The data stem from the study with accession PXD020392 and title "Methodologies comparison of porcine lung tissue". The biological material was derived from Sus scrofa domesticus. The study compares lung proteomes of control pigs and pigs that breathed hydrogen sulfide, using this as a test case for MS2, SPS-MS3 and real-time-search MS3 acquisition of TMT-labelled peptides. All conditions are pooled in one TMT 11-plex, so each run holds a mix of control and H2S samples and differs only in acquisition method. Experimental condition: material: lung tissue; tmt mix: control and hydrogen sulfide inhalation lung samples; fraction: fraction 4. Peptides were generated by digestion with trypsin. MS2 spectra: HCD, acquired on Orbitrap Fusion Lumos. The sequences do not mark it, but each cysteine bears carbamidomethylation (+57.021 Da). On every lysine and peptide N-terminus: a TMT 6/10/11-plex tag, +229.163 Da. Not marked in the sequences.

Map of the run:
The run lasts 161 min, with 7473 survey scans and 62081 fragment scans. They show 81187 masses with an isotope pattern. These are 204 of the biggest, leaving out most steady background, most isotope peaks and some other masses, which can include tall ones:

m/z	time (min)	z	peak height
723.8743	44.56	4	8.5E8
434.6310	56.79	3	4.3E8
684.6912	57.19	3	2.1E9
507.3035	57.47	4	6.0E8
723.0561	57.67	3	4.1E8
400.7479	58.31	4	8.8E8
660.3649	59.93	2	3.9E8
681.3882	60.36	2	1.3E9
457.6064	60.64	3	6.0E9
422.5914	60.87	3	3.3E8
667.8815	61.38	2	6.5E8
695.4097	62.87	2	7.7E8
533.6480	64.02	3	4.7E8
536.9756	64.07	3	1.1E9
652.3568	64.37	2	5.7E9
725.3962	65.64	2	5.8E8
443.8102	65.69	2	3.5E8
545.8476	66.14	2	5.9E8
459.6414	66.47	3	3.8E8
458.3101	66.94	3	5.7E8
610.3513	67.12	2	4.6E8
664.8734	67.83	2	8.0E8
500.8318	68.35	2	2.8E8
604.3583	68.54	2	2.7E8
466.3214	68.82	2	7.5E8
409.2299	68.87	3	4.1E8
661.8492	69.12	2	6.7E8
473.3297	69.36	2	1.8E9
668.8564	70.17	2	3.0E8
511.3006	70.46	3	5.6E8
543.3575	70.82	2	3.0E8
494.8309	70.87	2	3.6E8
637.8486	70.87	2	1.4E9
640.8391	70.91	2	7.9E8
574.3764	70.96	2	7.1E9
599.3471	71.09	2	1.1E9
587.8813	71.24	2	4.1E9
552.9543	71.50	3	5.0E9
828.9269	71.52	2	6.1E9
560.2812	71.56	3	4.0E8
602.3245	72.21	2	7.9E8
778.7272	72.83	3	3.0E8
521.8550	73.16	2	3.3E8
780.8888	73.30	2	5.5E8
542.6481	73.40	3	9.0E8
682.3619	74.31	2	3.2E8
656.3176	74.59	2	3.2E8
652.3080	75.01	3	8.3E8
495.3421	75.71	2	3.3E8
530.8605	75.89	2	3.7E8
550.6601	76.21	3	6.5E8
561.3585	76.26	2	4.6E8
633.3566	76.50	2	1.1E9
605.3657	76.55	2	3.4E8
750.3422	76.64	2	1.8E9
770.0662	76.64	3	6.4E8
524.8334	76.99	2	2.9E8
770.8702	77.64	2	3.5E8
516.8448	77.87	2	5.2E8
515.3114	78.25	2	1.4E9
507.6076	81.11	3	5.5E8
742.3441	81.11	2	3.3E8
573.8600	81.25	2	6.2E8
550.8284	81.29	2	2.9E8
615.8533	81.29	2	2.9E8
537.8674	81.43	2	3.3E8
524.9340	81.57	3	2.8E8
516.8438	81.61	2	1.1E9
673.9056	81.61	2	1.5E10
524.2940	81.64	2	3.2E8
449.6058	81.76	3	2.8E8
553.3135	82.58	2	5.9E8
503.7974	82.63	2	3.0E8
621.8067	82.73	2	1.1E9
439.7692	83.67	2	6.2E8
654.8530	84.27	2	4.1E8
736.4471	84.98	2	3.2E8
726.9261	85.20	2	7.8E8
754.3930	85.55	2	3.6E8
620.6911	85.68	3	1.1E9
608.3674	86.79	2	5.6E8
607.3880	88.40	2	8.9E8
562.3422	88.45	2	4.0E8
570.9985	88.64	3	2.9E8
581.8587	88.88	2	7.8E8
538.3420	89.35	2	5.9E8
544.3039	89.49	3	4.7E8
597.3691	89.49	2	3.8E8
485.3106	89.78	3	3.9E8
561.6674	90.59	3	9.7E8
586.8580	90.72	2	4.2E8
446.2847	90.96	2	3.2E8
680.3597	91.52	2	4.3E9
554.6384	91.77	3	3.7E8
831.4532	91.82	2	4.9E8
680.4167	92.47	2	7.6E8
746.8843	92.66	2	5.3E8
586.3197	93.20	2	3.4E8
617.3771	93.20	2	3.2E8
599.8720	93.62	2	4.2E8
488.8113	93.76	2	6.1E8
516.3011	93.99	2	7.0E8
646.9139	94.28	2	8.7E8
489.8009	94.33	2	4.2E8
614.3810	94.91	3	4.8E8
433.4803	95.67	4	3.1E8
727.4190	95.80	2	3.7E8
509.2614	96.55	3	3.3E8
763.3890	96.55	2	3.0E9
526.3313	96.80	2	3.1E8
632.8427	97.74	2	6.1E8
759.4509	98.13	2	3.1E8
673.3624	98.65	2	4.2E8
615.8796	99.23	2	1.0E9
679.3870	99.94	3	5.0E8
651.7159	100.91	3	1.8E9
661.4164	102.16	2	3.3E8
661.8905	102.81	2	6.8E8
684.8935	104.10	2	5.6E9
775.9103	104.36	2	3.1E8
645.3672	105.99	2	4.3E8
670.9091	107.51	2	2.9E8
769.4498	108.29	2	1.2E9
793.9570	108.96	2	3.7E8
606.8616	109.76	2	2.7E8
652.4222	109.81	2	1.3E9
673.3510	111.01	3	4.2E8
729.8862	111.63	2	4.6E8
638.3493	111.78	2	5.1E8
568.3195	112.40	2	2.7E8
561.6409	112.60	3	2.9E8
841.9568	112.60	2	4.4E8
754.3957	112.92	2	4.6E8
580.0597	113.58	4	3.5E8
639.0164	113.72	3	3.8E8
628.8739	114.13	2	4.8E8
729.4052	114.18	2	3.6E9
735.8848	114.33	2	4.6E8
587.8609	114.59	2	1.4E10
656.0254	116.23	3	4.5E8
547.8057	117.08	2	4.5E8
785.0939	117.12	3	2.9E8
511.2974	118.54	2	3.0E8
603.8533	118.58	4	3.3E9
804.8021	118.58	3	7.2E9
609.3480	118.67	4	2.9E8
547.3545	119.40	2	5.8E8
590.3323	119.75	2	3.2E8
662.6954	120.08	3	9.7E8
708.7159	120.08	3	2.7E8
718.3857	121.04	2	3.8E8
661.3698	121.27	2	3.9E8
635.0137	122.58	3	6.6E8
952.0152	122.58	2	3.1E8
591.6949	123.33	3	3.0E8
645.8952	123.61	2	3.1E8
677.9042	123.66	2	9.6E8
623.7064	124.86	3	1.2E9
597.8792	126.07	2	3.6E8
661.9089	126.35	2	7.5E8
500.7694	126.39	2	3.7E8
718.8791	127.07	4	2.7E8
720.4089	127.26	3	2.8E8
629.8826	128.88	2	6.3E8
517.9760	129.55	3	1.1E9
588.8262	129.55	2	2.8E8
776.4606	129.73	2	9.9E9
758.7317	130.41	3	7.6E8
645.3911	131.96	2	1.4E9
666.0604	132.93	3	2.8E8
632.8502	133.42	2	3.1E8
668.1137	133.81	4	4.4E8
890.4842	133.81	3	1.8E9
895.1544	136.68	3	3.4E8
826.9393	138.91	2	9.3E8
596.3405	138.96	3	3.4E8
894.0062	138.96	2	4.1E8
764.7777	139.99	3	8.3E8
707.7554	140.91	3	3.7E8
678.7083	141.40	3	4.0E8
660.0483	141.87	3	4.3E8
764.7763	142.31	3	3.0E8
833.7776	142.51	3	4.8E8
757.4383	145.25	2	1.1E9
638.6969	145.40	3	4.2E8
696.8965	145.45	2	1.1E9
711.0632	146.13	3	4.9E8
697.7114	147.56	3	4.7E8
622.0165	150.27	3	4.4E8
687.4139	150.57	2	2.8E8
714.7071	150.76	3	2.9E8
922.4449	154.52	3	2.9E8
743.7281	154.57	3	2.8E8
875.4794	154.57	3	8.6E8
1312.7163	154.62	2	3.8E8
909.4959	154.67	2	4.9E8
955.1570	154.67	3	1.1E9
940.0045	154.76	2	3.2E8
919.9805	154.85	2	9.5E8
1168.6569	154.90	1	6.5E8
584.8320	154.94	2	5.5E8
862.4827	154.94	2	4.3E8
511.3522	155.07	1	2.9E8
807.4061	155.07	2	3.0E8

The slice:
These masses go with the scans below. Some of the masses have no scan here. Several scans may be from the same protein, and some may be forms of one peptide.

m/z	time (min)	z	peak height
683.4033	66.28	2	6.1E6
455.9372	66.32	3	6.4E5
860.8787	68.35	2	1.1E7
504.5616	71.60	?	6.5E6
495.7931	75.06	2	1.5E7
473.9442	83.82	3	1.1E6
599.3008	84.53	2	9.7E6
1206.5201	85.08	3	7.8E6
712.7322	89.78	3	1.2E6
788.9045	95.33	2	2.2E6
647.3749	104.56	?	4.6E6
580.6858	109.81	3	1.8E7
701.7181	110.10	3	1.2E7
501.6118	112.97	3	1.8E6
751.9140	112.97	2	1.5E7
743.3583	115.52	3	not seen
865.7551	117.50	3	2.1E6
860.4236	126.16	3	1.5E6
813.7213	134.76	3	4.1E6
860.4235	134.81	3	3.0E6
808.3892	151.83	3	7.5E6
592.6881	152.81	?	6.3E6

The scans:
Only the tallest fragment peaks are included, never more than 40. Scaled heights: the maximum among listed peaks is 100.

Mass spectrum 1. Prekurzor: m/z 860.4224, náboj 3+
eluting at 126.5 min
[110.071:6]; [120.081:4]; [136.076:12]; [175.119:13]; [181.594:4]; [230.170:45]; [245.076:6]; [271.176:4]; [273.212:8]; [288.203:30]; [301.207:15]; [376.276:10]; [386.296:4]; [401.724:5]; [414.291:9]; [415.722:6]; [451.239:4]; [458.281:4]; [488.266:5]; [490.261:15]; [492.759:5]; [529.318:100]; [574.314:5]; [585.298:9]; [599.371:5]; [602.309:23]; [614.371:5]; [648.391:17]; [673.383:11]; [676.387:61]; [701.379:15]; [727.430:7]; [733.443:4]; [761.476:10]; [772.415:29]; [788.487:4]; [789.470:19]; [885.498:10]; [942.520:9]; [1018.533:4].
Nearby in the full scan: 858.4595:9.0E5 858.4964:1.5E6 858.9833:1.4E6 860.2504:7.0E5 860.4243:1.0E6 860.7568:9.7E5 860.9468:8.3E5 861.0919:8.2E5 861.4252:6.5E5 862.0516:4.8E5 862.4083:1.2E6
Peak identities: y1 175.119 | y2 288.203 | y9 1018.533 | b4 2+ 415.722 | b5 2+ 451.239 | y2-NH3 271.176 | tag ion 230.170
Possible sequences:
  RWEEAM(ox)ANAQETGNLVMDIR (probable)
Protein: LIM domain 7 (A0A4X1V6M2)

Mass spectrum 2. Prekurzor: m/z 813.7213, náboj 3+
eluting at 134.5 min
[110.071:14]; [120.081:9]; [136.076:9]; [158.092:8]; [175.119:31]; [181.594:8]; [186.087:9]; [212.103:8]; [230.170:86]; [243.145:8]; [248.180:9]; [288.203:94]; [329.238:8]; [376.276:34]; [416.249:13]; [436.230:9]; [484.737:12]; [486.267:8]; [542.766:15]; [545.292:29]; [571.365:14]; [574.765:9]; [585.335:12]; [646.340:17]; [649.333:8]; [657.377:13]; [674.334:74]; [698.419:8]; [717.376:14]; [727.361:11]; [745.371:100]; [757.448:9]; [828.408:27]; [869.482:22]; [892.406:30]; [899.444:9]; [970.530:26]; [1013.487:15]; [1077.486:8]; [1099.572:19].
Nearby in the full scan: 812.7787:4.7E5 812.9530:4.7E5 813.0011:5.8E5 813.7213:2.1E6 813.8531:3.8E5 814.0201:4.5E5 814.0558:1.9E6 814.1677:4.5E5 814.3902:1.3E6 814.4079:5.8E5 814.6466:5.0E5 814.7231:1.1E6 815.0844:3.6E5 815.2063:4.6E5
Peak identities: y1 175.119 | y2 288.203 | y5 649.333 | b1 416.249 | b2 545.292 | b3 674.334 | b4 745.371 | b5 892.406 | b7 1077.486 | y1-NH3 158.092 | y4-CH4SO 486.267 | y5-CH4SO 585.335 | y6-CH4SO 698.419 | y8-CH4SO 869.482 | y9-CH4SO 970.530 | y10-CH4SO 1099.572 | b4-H2O 727.361 | b5-CH4SO 828.408 | b6-CH4SO 899.444 | b7-CH4SO 1013.487 | a3 646.340 | a4 717.376 | int. AN 186.087 | tag ion 230.170
Possible sequences:
  WEEAM(ox)ANAQETGNLVM(ox)DIR (secure)
Protein: LIM domain 7 (A0A4X1V6M2)

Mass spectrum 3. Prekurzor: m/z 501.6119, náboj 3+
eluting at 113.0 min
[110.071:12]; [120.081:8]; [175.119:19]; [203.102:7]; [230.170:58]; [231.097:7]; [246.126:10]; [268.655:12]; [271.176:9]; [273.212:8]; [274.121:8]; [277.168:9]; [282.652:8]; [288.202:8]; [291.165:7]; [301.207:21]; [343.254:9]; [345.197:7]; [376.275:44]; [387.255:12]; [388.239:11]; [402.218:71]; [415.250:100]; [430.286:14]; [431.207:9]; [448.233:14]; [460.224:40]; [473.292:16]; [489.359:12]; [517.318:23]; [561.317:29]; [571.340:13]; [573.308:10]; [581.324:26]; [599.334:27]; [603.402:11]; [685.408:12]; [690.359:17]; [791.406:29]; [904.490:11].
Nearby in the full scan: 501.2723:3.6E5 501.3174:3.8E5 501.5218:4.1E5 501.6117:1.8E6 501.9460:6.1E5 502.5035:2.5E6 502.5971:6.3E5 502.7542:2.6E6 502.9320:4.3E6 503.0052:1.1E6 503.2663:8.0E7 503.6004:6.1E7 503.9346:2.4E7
Peak identities: y1 175.119 | y2 288.202 | y3 448.233 | y4 561.317 | y5 690.359 | y6 791.406 | y7 904.490 | b1 301.207 | b2 415.250 | b4 599.334 | y2-NH3 271.176 | y3-NH3 431.207 | b4-H2O 581.324 | a1 273.212 | a2 387.255 | a4 571.340 | int. TE-CO 203.102 | int. TE 231.097 | int. LC-CO 246.126 | int. LC 274.121 | tag ion 230.170
Possible sequences:
  ANPSLTELCLR (secure)
Protein: Ribonuclease/angiogenin inhibitor 1 (A0A8D1ARE9)

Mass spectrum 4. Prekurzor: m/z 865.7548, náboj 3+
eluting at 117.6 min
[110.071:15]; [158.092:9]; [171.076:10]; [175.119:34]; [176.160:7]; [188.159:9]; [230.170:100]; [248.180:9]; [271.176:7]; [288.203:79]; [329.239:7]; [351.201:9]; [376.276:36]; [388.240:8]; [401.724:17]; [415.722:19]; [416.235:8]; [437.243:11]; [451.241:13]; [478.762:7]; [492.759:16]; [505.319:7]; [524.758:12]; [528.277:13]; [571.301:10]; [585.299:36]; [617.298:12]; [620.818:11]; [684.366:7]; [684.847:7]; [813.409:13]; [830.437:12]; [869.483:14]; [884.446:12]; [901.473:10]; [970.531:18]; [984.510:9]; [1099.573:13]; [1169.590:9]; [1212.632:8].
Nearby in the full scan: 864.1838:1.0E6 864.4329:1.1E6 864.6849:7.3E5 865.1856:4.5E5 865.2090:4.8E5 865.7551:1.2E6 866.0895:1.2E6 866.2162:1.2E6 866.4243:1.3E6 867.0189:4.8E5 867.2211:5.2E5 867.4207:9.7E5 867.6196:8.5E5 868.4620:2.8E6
Against scan 1, this peptide measures about 16.00 Da heavier. The peaks in common include scan 1's b4 2+, b5 2+, y1 and y2.
Peak identities: y1 175.119 | y2 288.203 | b3 2+ 351.201 | b4 830.437 | b4 2+ 415.722 | b5 901.473 | b5 2+ 451.241 | b6 2+ 524.758 | b8 2+ 617.298 | y1-NH3 158.092 | y2-NH3 271.176 | y8-CH4SO 869.483 | y9-CH4SO 970.531 | y10-CH4SO 1099.573 | b3-NH3 684.366 | b4-NH3 813.409 | b5-NH3 884.446 | b6-CH4SO 984.510 | b8-CH4SO 1169.590 | tag ion 230.170
Possible sequences:
  RWEEAM(ox)ANAQETGNLVM(ox)DIR (probable)
Protein: LIM domain 7 (A0A4X1V6M2)

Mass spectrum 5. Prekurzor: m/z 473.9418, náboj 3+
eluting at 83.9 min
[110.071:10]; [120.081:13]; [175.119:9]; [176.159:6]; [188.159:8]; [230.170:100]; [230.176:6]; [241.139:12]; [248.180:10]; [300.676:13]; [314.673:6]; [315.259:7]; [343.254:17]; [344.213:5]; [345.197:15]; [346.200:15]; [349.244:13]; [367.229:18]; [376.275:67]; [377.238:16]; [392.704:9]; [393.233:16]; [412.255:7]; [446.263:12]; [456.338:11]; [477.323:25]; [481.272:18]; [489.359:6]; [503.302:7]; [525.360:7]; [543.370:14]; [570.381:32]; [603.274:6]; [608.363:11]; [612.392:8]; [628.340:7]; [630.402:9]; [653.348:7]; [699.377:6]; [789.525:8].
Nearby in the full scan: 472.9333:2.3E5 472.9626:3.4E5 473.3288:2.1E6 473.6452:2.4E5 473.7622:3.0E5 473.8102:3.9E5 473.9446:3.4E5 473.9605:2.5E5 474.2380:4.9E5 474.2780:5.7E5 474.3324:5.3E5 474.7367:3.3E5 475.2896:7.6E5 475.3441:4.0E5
Peak identities: y1 376.275 | y2 477.323 | y3 608.363 | b1 367.229 | b2 481.272 | b2 2+ 241.139 | b3 628.340 | b3 2+ 314.673 | b4 699.377 | imm(H) 110.071 | imm(F) 120.081 | tag ion 230.170
Possible sequences:
  HNFAIMTK (probable)
Protein: Calcium binding protein 39 like (CAB39L, A0A8D2C694)

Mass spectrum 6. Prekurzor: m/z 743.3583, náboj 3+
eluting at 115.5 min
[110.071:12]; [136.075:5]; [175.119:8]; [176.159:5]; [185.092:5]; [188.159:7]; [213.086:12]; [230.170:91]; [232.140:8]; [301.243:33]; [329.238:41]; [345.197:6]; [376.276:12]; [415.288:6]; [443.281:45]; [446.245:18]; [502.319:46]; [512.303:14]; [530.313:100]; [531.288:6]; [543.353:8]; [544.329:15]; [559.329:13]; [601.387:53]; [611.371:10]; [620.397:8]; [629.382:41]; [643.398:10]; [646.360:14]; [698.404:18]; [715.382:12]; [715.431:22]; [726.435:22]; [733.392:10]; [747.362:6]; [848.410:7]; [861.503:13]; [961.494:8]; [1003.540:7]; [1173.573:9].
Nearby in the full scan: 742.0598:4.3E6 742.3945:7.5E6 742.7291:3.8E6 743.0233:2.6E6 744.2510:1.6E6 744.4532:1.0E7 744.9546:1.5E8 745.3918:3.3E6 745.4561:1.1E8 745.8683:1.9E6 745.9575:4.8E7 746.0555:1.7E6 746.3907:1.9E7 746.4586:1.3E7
Peak identities: y1 175.119 | y2 232.140 | y5 531.288 | y7 747.362 | y8 848.410 | y9 961.494 | y11 1173.573 | b1 345.197 | b2 446.245 | b3 559.329 | b4 646.360 | b5 733.392 | b5-H2O 715.382 | tag ion 230.170
Possible sequences:
  DTLSSM(ox)SSPDLTSELGEGR isolated at M+1 (secure)
Protein: LIM domain 7 (A0A4X1V6M2)

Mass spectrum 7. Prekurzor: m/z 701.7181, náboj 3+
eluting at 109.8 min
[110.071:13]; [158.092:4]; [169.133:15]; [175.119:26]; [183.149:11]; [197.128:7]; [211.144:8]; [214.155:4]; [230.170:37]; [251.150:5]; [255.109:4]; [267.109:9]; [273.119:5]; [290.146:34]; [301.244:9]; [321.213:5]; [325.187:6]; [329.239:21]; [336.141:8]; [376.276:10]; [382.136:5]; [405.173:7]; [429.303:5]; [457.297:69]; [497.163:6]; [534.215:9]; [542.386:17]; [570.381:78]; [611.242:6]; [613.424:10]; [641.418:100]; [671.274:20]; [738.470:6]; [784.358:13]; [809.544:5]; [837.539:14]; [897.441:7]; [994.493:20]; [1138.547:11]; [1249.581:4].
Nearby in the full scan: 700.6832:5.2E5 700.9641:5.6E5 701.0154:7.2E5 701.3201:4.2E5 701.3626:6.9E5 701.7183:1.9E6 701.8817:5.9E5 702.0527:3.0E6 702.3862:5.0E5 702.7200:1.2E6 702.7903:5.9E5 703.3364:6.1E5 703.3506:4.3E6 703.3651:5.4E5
Peak identities: y1 175.119 | y2 290.146 | y3 405.173 | y4 534.215 | y5 671.274 | y5 2+ 336.141 | y6 784.358 | y7 897.441 | y8 994.493 | y10 1138.547 | b1 329.239 | b2 457.297 | b3 570.381 | b4 641.418 | b5 738.470 | b6 837.539 | y1-NH3 158.092 | y2-NH3 273.119 | y11-NH3 1249.581 | a1 301.244 | a2 429.303 | a3 542.386 | a4 613.424 | a6 809.544 | int. PV-CO 169.133 | int. PL-CO 183.149 | int. PV 197.128 | int. PL 211.144 | int. IH 251.150 | int. HE 267.109 | int. PVQ 325.187 | int. HED 382.136 | int. HEDD 497.163 | imm(H) 110.071 | tag ion 230.170
Possible sequences:
  VQLAPVQGSPLIHEDDR (secure)
Protein: Tight junction protein 2 (TJP2, A0A8D1VM81)

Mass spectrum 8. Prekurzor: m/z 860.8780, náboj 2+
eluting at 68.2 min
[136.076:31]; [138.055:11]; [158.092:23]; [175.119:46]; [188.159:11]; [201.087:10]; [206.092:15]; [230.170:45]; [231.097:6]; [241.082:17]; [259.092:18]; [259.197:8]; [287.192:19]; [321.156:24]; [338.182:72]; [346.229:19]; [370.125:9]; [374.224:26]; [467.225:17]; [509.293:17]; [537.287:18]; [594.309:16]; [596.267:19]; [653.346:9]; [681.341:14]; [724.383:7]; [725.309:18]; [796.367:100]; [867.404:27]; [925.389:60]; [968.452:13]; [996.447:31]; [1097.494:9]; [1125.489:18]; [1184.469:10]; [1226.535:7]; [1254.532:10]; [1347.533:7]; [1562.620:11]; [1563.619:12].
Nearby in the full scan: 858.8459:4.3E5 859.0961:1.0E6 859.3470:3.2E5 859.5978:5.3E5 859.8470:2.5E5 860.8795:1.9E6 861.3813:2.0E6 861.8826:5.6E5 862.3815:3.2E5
Peak identities: y1 175.119 | y2 338.182 | y3 467.225 | y4 596.267 | y5 725.309 | y7 925.389 | y10 1184.469 | y11 1347.533 | b1 287.192 | b2 374.224 | b3 537.287 | b4 594.309 | b5 681.341 | b6 796.367 | b7 867.404 | b8 996.447 | b9 1125.489 | b10 1254.532 | y1-NH3 158.092 | y2-NH3 321.156 | a1 259.197 | a2 346.229 | a3 509.293 | a5 653.346 | a8 968.452 | a9 1097.494 | a10 1226.535 | int. AE 201.087 | int. EE-CO 231.097 | int. EE-H2O 241.082 | int. EE 259.092 | imm(Y) 136.076 | tag ion 230.170
Possible sequences:
  GSYGSDAEEEEYR (secure)
Protein: Tight junction protein 2 (TJP2, A0A8D1VM81)

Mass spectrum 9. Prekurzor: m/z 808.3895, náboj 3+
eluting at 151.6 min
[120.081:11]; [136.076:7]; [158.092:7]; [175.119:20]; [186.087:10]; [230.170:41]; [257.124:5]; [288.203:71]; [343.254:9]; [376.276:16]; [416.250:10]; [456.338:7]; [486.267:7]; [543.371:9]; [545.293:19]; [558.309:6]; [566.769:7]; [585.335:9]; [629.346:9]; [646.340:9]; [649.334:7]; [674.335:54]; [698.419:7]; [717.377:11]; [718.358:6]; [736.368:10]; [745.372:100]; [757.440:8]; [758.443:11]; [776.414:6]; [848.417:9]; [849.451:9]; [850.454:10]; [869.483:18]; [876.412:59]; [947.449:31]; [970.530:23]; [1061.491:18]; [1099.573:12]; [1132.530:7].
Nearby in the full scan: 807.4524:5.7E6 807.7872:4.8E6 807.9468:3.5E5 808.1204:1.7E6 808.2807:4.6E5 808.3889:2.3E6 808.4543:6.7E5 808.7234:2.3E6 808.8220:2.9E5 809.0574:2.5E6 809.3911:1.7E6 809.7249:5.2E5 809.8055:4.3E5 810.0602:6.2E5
Relative to scan 2, the neutral mass is about 16.00 Da lighter. Recurring here: that scan's b1, b2, b3, b4, y1, y2 and y5. Moved by the same mass: scan 2's b5 to 876.412, b7 to 1061.491.
Peak identities: y1 175.119 | y2 288.203 | y5 649.334 | b1 416.250 | b2 545.293 | b3 674.335 | b4 745.372 | b5 876.412 | b6 947.449 | b7 1061.491 | b8 1132.530 | y1-NH3 158.092 | y4-CH4SO 486.267 | y5-CH4SO 585.335 | y6-CH4SO 698.419 | y8-CH4SO 869.483 | y9-CH4SO 970.530 | y10-CH4SO 1099.573 | a3 646.340 | a4 717.377 | a5 848.417 | int. AN 186.087 | int. ANA 257.124 | tag ion 230.170
Possible sequences:
  WEEAMANAQETGNLVM(ox)DIR (secure)
Protein: LIM domain 7 (A0A4X1V6M2)

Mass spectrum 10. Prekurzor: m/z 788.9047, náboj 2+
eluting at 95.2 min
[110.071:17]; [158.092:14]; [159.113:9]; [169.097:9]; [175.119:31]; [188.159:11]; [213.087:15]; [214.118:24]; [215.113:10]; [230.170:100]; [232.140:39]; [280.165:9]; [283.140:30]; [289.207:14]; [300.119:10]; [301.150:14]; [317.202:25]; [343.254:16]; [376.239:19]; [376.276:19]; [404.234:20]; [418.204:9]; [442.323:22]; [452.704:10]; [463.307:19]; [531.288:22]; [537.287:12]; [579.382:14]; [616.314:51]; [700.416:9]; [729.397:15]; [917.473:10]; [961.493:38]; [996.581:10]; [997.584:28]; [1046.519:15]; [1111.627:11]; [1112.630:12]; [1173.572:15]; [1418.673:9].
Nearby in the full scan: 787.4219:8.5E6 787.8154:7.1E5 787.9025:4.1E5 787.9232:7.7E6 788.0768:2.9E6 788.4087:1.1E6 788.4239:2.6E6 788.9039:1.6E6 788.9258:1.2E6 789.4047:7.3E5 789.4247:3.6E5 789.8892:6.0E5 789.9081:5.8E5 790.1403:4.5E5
Peak identities: y1 175.119 | y2 232.140 | y4 418.204 | y5 531.288 | y9 961.493 | y11 1173.572 | b1 317.202 | b2 404.234 | b4 616.314 | b5 729.397 | b7 917.473 | b8 1046.519 | y1-NH3 158.092 | y2-NH3 215.113 | a1 289.207 | a2 376.239 | int. PD 213.087 | int. SPD 300.119 | tag ion 230.170
Possible sequences:
  SSPDLTSELGEGR (secure)
Protein: LIM domain 7 (A0A4X1V6M2)

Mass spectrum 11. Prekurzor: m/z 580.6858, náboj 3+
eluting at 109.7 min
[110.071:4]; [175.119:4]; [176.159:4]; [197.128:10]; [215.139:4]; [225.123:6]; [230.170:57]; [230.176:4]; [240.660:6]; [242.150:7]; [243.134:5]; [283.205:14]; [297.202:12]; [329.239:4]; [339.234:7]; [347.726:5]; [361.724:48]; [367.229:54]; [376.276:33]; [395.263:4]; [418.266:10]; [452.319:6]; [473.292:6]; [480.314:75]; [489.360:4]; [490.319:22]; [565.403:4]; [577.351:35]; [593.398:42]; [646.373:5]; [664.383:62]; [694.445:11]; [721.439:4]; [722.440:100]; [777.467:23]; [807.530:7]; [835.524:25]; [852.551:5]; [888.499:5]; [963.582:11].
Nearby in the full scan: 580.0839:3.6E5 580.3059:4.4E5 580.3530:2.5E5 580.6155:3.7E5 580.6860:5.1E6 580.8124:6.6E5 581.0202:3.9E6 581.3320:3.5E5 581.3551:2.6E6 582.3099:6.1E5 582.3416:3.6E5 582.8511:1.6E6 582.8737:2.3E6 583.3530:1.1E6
Peak identities: y1 376.276 | y2 490.319 | y3 577.351 | y4 664.383 | y5 777.467 | b1 367.229 | b2 480.314 | b2 2+ 240.660 | b3 593.398 | b3 2+ 297.202 | b4 722.440 | b4 2+ 361.724 | b5 835.524 | b5 2+ 418.266 | b6 963.582 | y2-NH3 473.292 | y4-H2O 646.373 | y6-NH3 888.499 | a1 339.234 | a2 452.319 | a3 565.403 | a4 694.445 | a5 807.530 | int. LE-CO 215.139 | int. LE-H2O 225.123 | int. LQ 242.150 | int. LE 243.134 | imm(H) 110.071 | tag ion 230.170
Possible sequences:
  HLLELQLSSNK (secure)
Protein: Ribonuclease/angiogenin inhibitor 1 (A0A8D1ARE9)

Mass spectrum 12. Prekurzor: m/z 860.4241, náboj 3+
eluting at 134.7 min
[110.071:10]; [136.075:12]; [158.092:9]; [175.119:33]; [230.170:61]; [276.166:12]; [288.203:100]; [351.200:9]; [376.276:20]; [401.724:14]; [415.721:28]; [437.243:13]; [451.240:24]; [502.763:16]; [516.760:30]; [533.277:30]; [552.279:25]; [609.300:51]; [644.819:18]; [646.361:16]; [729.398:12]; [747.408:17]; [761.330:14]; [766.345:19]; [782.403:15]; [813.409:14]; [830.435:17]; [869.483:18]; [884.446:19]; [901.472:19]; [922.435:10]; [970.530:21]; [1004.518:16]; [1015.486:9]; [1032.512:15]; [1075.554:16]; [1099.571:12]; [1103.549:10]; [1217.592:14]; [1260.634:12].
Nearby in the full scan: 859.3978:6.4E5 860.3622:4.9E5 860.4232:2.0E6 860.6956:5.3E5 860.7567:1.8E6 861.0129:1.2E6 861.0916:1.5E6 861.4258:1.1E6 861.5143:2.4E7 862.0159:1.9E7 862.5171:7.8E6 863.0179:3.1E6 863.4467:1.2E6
The same precursor as scan 1, but 8 min later. A modification may sit on another residue here, which would move the fragments between the two sites. Shared peaks include that scan's b4 2+, b5 2+, y1 and y2.
Peak identities: y1 175.119 | y2 288.203 | b3 2+ 351.200 | b4 830.435 | b4 2+ 415.721 | b5 901.472 | b5 2+ 451.240 | b6 1032.512 | b6 2+ 516.760 | b7 1103.549 | b7 2+ 552.279 | b8 1217.592 | b8 2+ 609.300 | b9 2+ 644.819 | y1-NH3 158.092 | y8-CH4SO 869.483 | y9-CH4SO 970.530 | y10-CH4SO 1099.571 | b4-NH3 813.409 | b5-NH3 884.446 | a6 1004.518 | a7 1075.554 | tag ion 230.170
Possible sequences:
  RWEEAMANAQETGNLVM(ox)DIR (secure)
Protein: LIM domain 7 (A0A4X1V6M2)

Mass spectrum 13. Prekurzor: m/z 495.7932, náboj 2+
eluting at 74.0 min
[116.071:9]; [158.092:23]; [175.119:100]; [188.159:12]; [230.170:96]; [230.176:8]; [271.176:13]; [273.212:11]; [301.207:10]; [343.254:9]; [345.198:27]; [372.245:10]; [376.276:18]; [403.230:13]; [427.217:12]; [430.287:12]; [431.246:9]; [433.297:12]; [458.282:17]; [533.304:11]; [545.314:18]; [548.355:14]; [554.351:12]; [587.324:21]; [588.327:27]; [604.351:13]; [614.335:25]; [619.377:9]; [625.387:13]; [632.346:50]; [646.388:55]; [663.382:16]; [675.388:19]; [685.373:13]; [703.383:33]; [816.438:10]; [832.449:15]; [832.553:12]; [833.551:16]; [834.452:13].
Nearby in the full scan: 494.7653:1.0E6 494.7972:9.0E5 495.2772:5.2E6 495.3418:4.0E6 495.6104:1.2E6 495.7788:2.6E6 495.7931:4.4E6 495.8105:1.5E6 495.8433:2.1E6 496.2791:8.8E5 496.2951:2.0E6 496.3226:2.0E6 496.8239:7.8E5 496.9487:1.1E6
Peak identities: y1 175.119 | y5 533.304 | y6 646.388 | b1 345.198 | b2 458.282 | b3 545.314 | b4 632.346 | b5 703.383 | y1-NH3 158.092 | y2-NH3 271.176 | b4-H2O 614.335 | b5-H2O 685.373 | a2 430.287 | a4 604.351 | a5 675.388 | tag ion 230.170
Possible sequences:
  DISSALR (uncertain)
  DLSSALR (outside chance)
Protein: Ribonuclease/angiogenin inhibitor 1 (A0A8D1ARE9)

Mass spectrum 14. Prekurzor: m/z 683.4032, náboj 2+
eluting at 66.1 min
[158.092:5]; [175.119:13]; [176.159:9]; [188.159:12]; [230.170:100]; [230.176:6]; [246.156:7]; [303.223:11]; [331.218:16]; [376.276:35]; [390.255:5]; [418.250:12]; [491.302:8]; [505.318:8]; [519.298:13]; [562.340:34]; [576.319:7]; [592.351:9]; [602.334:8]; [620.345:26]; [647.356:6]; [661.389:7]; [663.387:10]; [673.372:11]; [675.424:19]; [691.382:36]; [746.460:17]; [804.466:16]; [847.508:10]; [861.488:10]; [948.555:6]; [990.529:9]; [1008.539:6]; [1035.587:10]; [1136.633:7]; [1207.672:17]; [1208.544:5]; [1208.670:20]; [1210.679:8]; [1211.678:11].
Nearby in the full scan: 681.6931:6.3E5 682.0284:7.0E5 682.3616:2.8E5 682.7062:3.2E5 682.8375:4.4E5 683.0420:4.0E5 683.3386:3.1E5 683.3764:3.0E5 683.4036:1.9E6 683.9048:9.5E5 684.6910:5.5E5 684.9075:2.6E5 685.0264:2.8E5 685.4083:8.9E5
Peak identities: y1 376.276 | y2 505.318 | y3 562.340 | y4 675.424 | y5 746.460 | y6 847.508 | y7 948.555 | y8 1035.587 | b1 331.218 | b2 418.250 | b3 519.298 | b4 620.345 | b5 691.382 | b6 804.466 | b7 861.488 | b8 990.529 | b4-H2O 602.334 | b5-H2O 673.372 | a1 303.223 | a2 390.255 | a3 491.302 | a4 592.351 | a5 663.387 | tag ion 230.170
Possible sequences:
  TSTTALGEK (secure)
Protein: Elongin-A (A0A8D1FSM7)

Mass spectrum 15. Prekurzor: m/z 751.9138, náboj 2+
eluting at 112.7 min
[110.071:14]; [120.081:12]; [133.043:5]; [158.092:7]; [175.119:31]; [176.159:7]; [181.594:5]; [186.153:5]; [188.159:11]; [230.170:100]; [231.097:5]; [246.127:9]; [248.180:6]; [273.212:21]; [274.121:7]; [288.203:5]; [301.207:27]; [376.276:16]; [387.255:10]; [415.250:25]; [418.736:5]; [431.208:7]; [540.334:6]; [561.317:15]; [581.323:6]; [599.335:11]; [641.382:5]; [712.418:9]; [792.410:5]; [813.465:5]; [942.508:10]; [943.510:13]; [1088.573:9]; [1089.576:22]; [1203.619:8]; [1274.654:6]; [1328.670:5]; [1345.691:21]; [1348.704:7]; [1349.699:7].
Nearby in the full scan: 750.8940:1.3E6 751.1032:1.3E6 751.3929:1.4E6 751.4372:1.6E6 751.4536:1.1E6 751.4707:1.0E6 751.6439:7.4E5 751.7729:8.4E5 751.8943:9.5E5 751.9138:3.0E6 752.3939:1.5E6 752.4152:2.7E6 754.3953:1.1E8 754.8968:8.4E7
The same neutral mass as scan 3, in a different charge state and at about the same time. Recurring here: that scan's b1, b2, b4, y1, y2 and y4.
Peak identities: y1 175.119 | y2 288.203 | y4 561.317 | y9 1088.573 | b1 301.207 | b2 415.250 | b4 599.335 | b5 712.418 | b6 813.465 | b7 942.508 | y1-NH3 158.092 | y3-NH3 431.208 | b4-H2O 581.323 | a1 273.212 | a2 387.255 | imm(C(cam)) 133.043 | tag ion 230.170
Possible sequences:
  ANPSLTELCLR (secure)
Protein: Ribonuclease/angiogenin inhibitor 1 (A0A8D1ARE9)

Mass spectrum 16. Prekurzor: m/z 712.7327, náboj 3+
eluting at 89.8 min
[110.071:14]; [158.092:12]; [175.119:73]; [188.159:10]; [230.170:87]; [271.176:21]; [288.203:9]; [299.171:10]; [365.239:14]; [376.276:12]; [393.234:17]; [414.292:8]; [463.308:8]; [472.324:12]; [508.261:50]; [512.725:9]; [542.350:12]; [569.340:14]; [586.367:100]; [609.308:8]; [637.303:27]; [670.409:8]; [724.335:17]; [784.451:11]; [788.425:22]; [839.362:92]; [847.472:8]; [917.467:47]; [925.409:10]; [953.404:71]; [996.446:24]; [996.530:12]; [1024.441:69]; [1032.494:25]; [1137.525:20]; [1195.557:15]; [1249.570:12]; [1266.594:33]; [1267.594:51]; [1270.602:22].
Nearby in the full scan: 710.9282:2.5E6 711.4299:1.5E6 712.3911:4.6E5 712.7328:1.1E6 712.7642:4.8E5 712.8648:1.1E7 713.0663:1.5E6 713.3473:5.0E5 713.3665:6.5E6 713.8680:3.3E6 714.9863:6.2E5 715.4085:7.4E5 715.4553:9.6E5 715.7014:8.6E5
Peak identities: y1 376.276 | y2 463.308 | b2 414.292 | b3 542.350 | b4 670.409 | b5 784.451 | b7 996.530 | imm(H) 110.071 | tag ion 230.170
Possible sequences:
  LAQQNPDLHNAELSK (probable)
Protein: SRY-box transcription factor 17 (SOX17, A0A8D0TDL0)
Further peaks fit a co-eluting peptide: YDESDNALIR (2+, m/z 712.87): y1 175.119 | y2 288.203 | y4 472.324 | b2 508.261 | y5 586.367 | b3 637.303 | b4 724.335 | y7 788.425 | b5 839.362 | y8 917.467 | b6 953.404 | b7 1024.441 | y9 1032.494 | b8 1137.525

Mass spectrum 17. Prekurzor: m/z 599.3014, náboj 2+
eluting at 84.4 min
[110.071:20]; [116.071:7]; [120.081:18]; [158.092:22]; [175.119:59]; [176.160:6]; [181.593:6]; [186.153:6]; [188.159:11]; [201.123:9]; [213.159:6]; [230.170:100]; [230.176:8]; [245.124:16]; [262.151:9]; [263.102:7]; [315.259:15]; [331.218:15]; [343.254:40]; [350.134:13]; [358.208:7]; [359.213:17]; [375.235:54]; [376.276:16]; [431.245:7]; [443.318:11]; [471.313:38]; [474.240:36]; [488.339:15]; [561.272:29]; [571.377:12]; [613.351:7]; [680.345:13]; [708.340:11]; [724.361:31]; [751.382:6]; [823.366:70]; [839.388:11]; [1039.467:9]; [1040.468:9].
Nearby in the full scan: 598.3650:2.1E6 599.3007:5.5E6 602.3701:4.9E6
Peak identities: y1 175.119 | y2 262.151 | y3 375.235 | y6 724.361 | y7 839.388 | b1 359.213 | b2 474.240 | b3 561.272 | b4 708.340 | b5 823.366 | y1-NH3 158.092 | y2-NH3 245.124 | y3-NH3 358.208 | a1 331.218 | a4 680.345 | int. LS 201.123 | int. FD 263.102 | int. DSF 350.134 | imm(F) 120.081 | tag ion 230.170
Possible sequences:
  EDSFDLSR (secure)
Protein: Tight junction protein 2 (TJP2, A0A8D1VM81)

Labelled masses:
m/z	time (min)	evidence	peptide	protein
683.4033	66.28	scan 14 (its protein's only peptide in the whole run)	TSTTALGEK	Elongin-A (A0A8D1FSM7) (rests on one peptide)
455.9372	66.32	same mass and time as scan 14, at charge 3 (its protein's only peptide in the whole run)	TSTTALGEK	Elongin-A (A0A8D1FSM7) (rests on one peptide)
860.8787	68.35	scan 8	GSYGSDAEEEEYR	TJP2
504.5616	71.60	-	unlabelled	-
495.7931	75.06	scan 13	DISSALR (I or L uncertain)	Ribonuclease/angiogenin inhibitor 1 (A0A8D1ARE9)
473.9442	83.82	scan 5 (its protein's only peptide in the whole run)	HNFAIMTK	CAB39L (rests on one peptide)
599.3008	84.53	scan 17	EDSFDLSR	TJP2
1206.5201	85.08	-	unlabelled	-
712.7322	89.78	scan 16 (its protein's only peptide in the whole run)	LAQQNPDLHNAELSK	SOX17 (rests on one peptide)
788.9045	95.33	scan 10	SSPDLTSELGEGR	LIM domain 7 (A0A4X1V6M2)
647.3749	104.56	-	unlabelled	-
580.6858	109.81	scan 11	HLLELQLSSNK	Ribonuclease/angiogenin inhibitor 1 (A0A8D1ARE9)
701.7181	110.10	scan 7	VQLAPVQGSPLIHEDDR	TJP2
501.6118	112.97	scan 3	ANPSLTELCLR	Ribonuclease/angiogenin inhibitor 1 (A0A8D1ARE9)
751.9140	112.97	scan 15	ANPSLTELCLR	Ribonuclease/angiogenin inhibitor 1 (A0A8D1ARE9)
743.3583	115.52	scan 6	DTLSSM(ox)SSPDLTSELGEGR isolated at M+1	LIM domain 7 (A0A4X1V6M2)
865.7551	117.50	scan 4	RWEEAM(ox)ANAQETGNLVM(ox)DIR	LIM domain 7 (A0A4X1V6M2)
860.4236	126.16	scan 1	RWEEAM(ox)ANAQETGNLVMDIR	LIM domain 7 (A0A4X1V6M2)
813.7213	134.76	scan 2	WEEAM(ox)ANAQETGNLVM(ox)DIR	LIM domain 7 (A0A4X1V6M2)
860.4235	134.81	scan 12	RWEEAMANAQETGNLVM(ox)DIR	LIM domain 7 (A0A4X1V6M2)
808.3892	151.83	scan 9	WEEAMANAQETGNLVM(ox)DIR	LIM domain 7 (A0A4X1V6M2)
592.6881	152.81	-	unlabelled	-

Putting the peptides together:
- Scans 1, 2, 4, 6, 9, 10 and 12: 4 peptides of LIM domain 7 (A0A4X1V6M2). These scans cover residues 617-635 and 714-733 of its 1287 residues.
- Scans 3, 11, 13 and 15: 3 peptides of Ribonuclease/angiogenin inhibitor 1 (A0A8D1ARE9). These scans cover residues 89-106 and 384-394 of its 503 residues.
- Scans 7, 8 and 17: 3 peptides of Tight junction protein 2 (TJP2, A0A8D1VM81). These scans cover residues 146-162, 1018-1025 and 1169-1181 of its 1204 residues.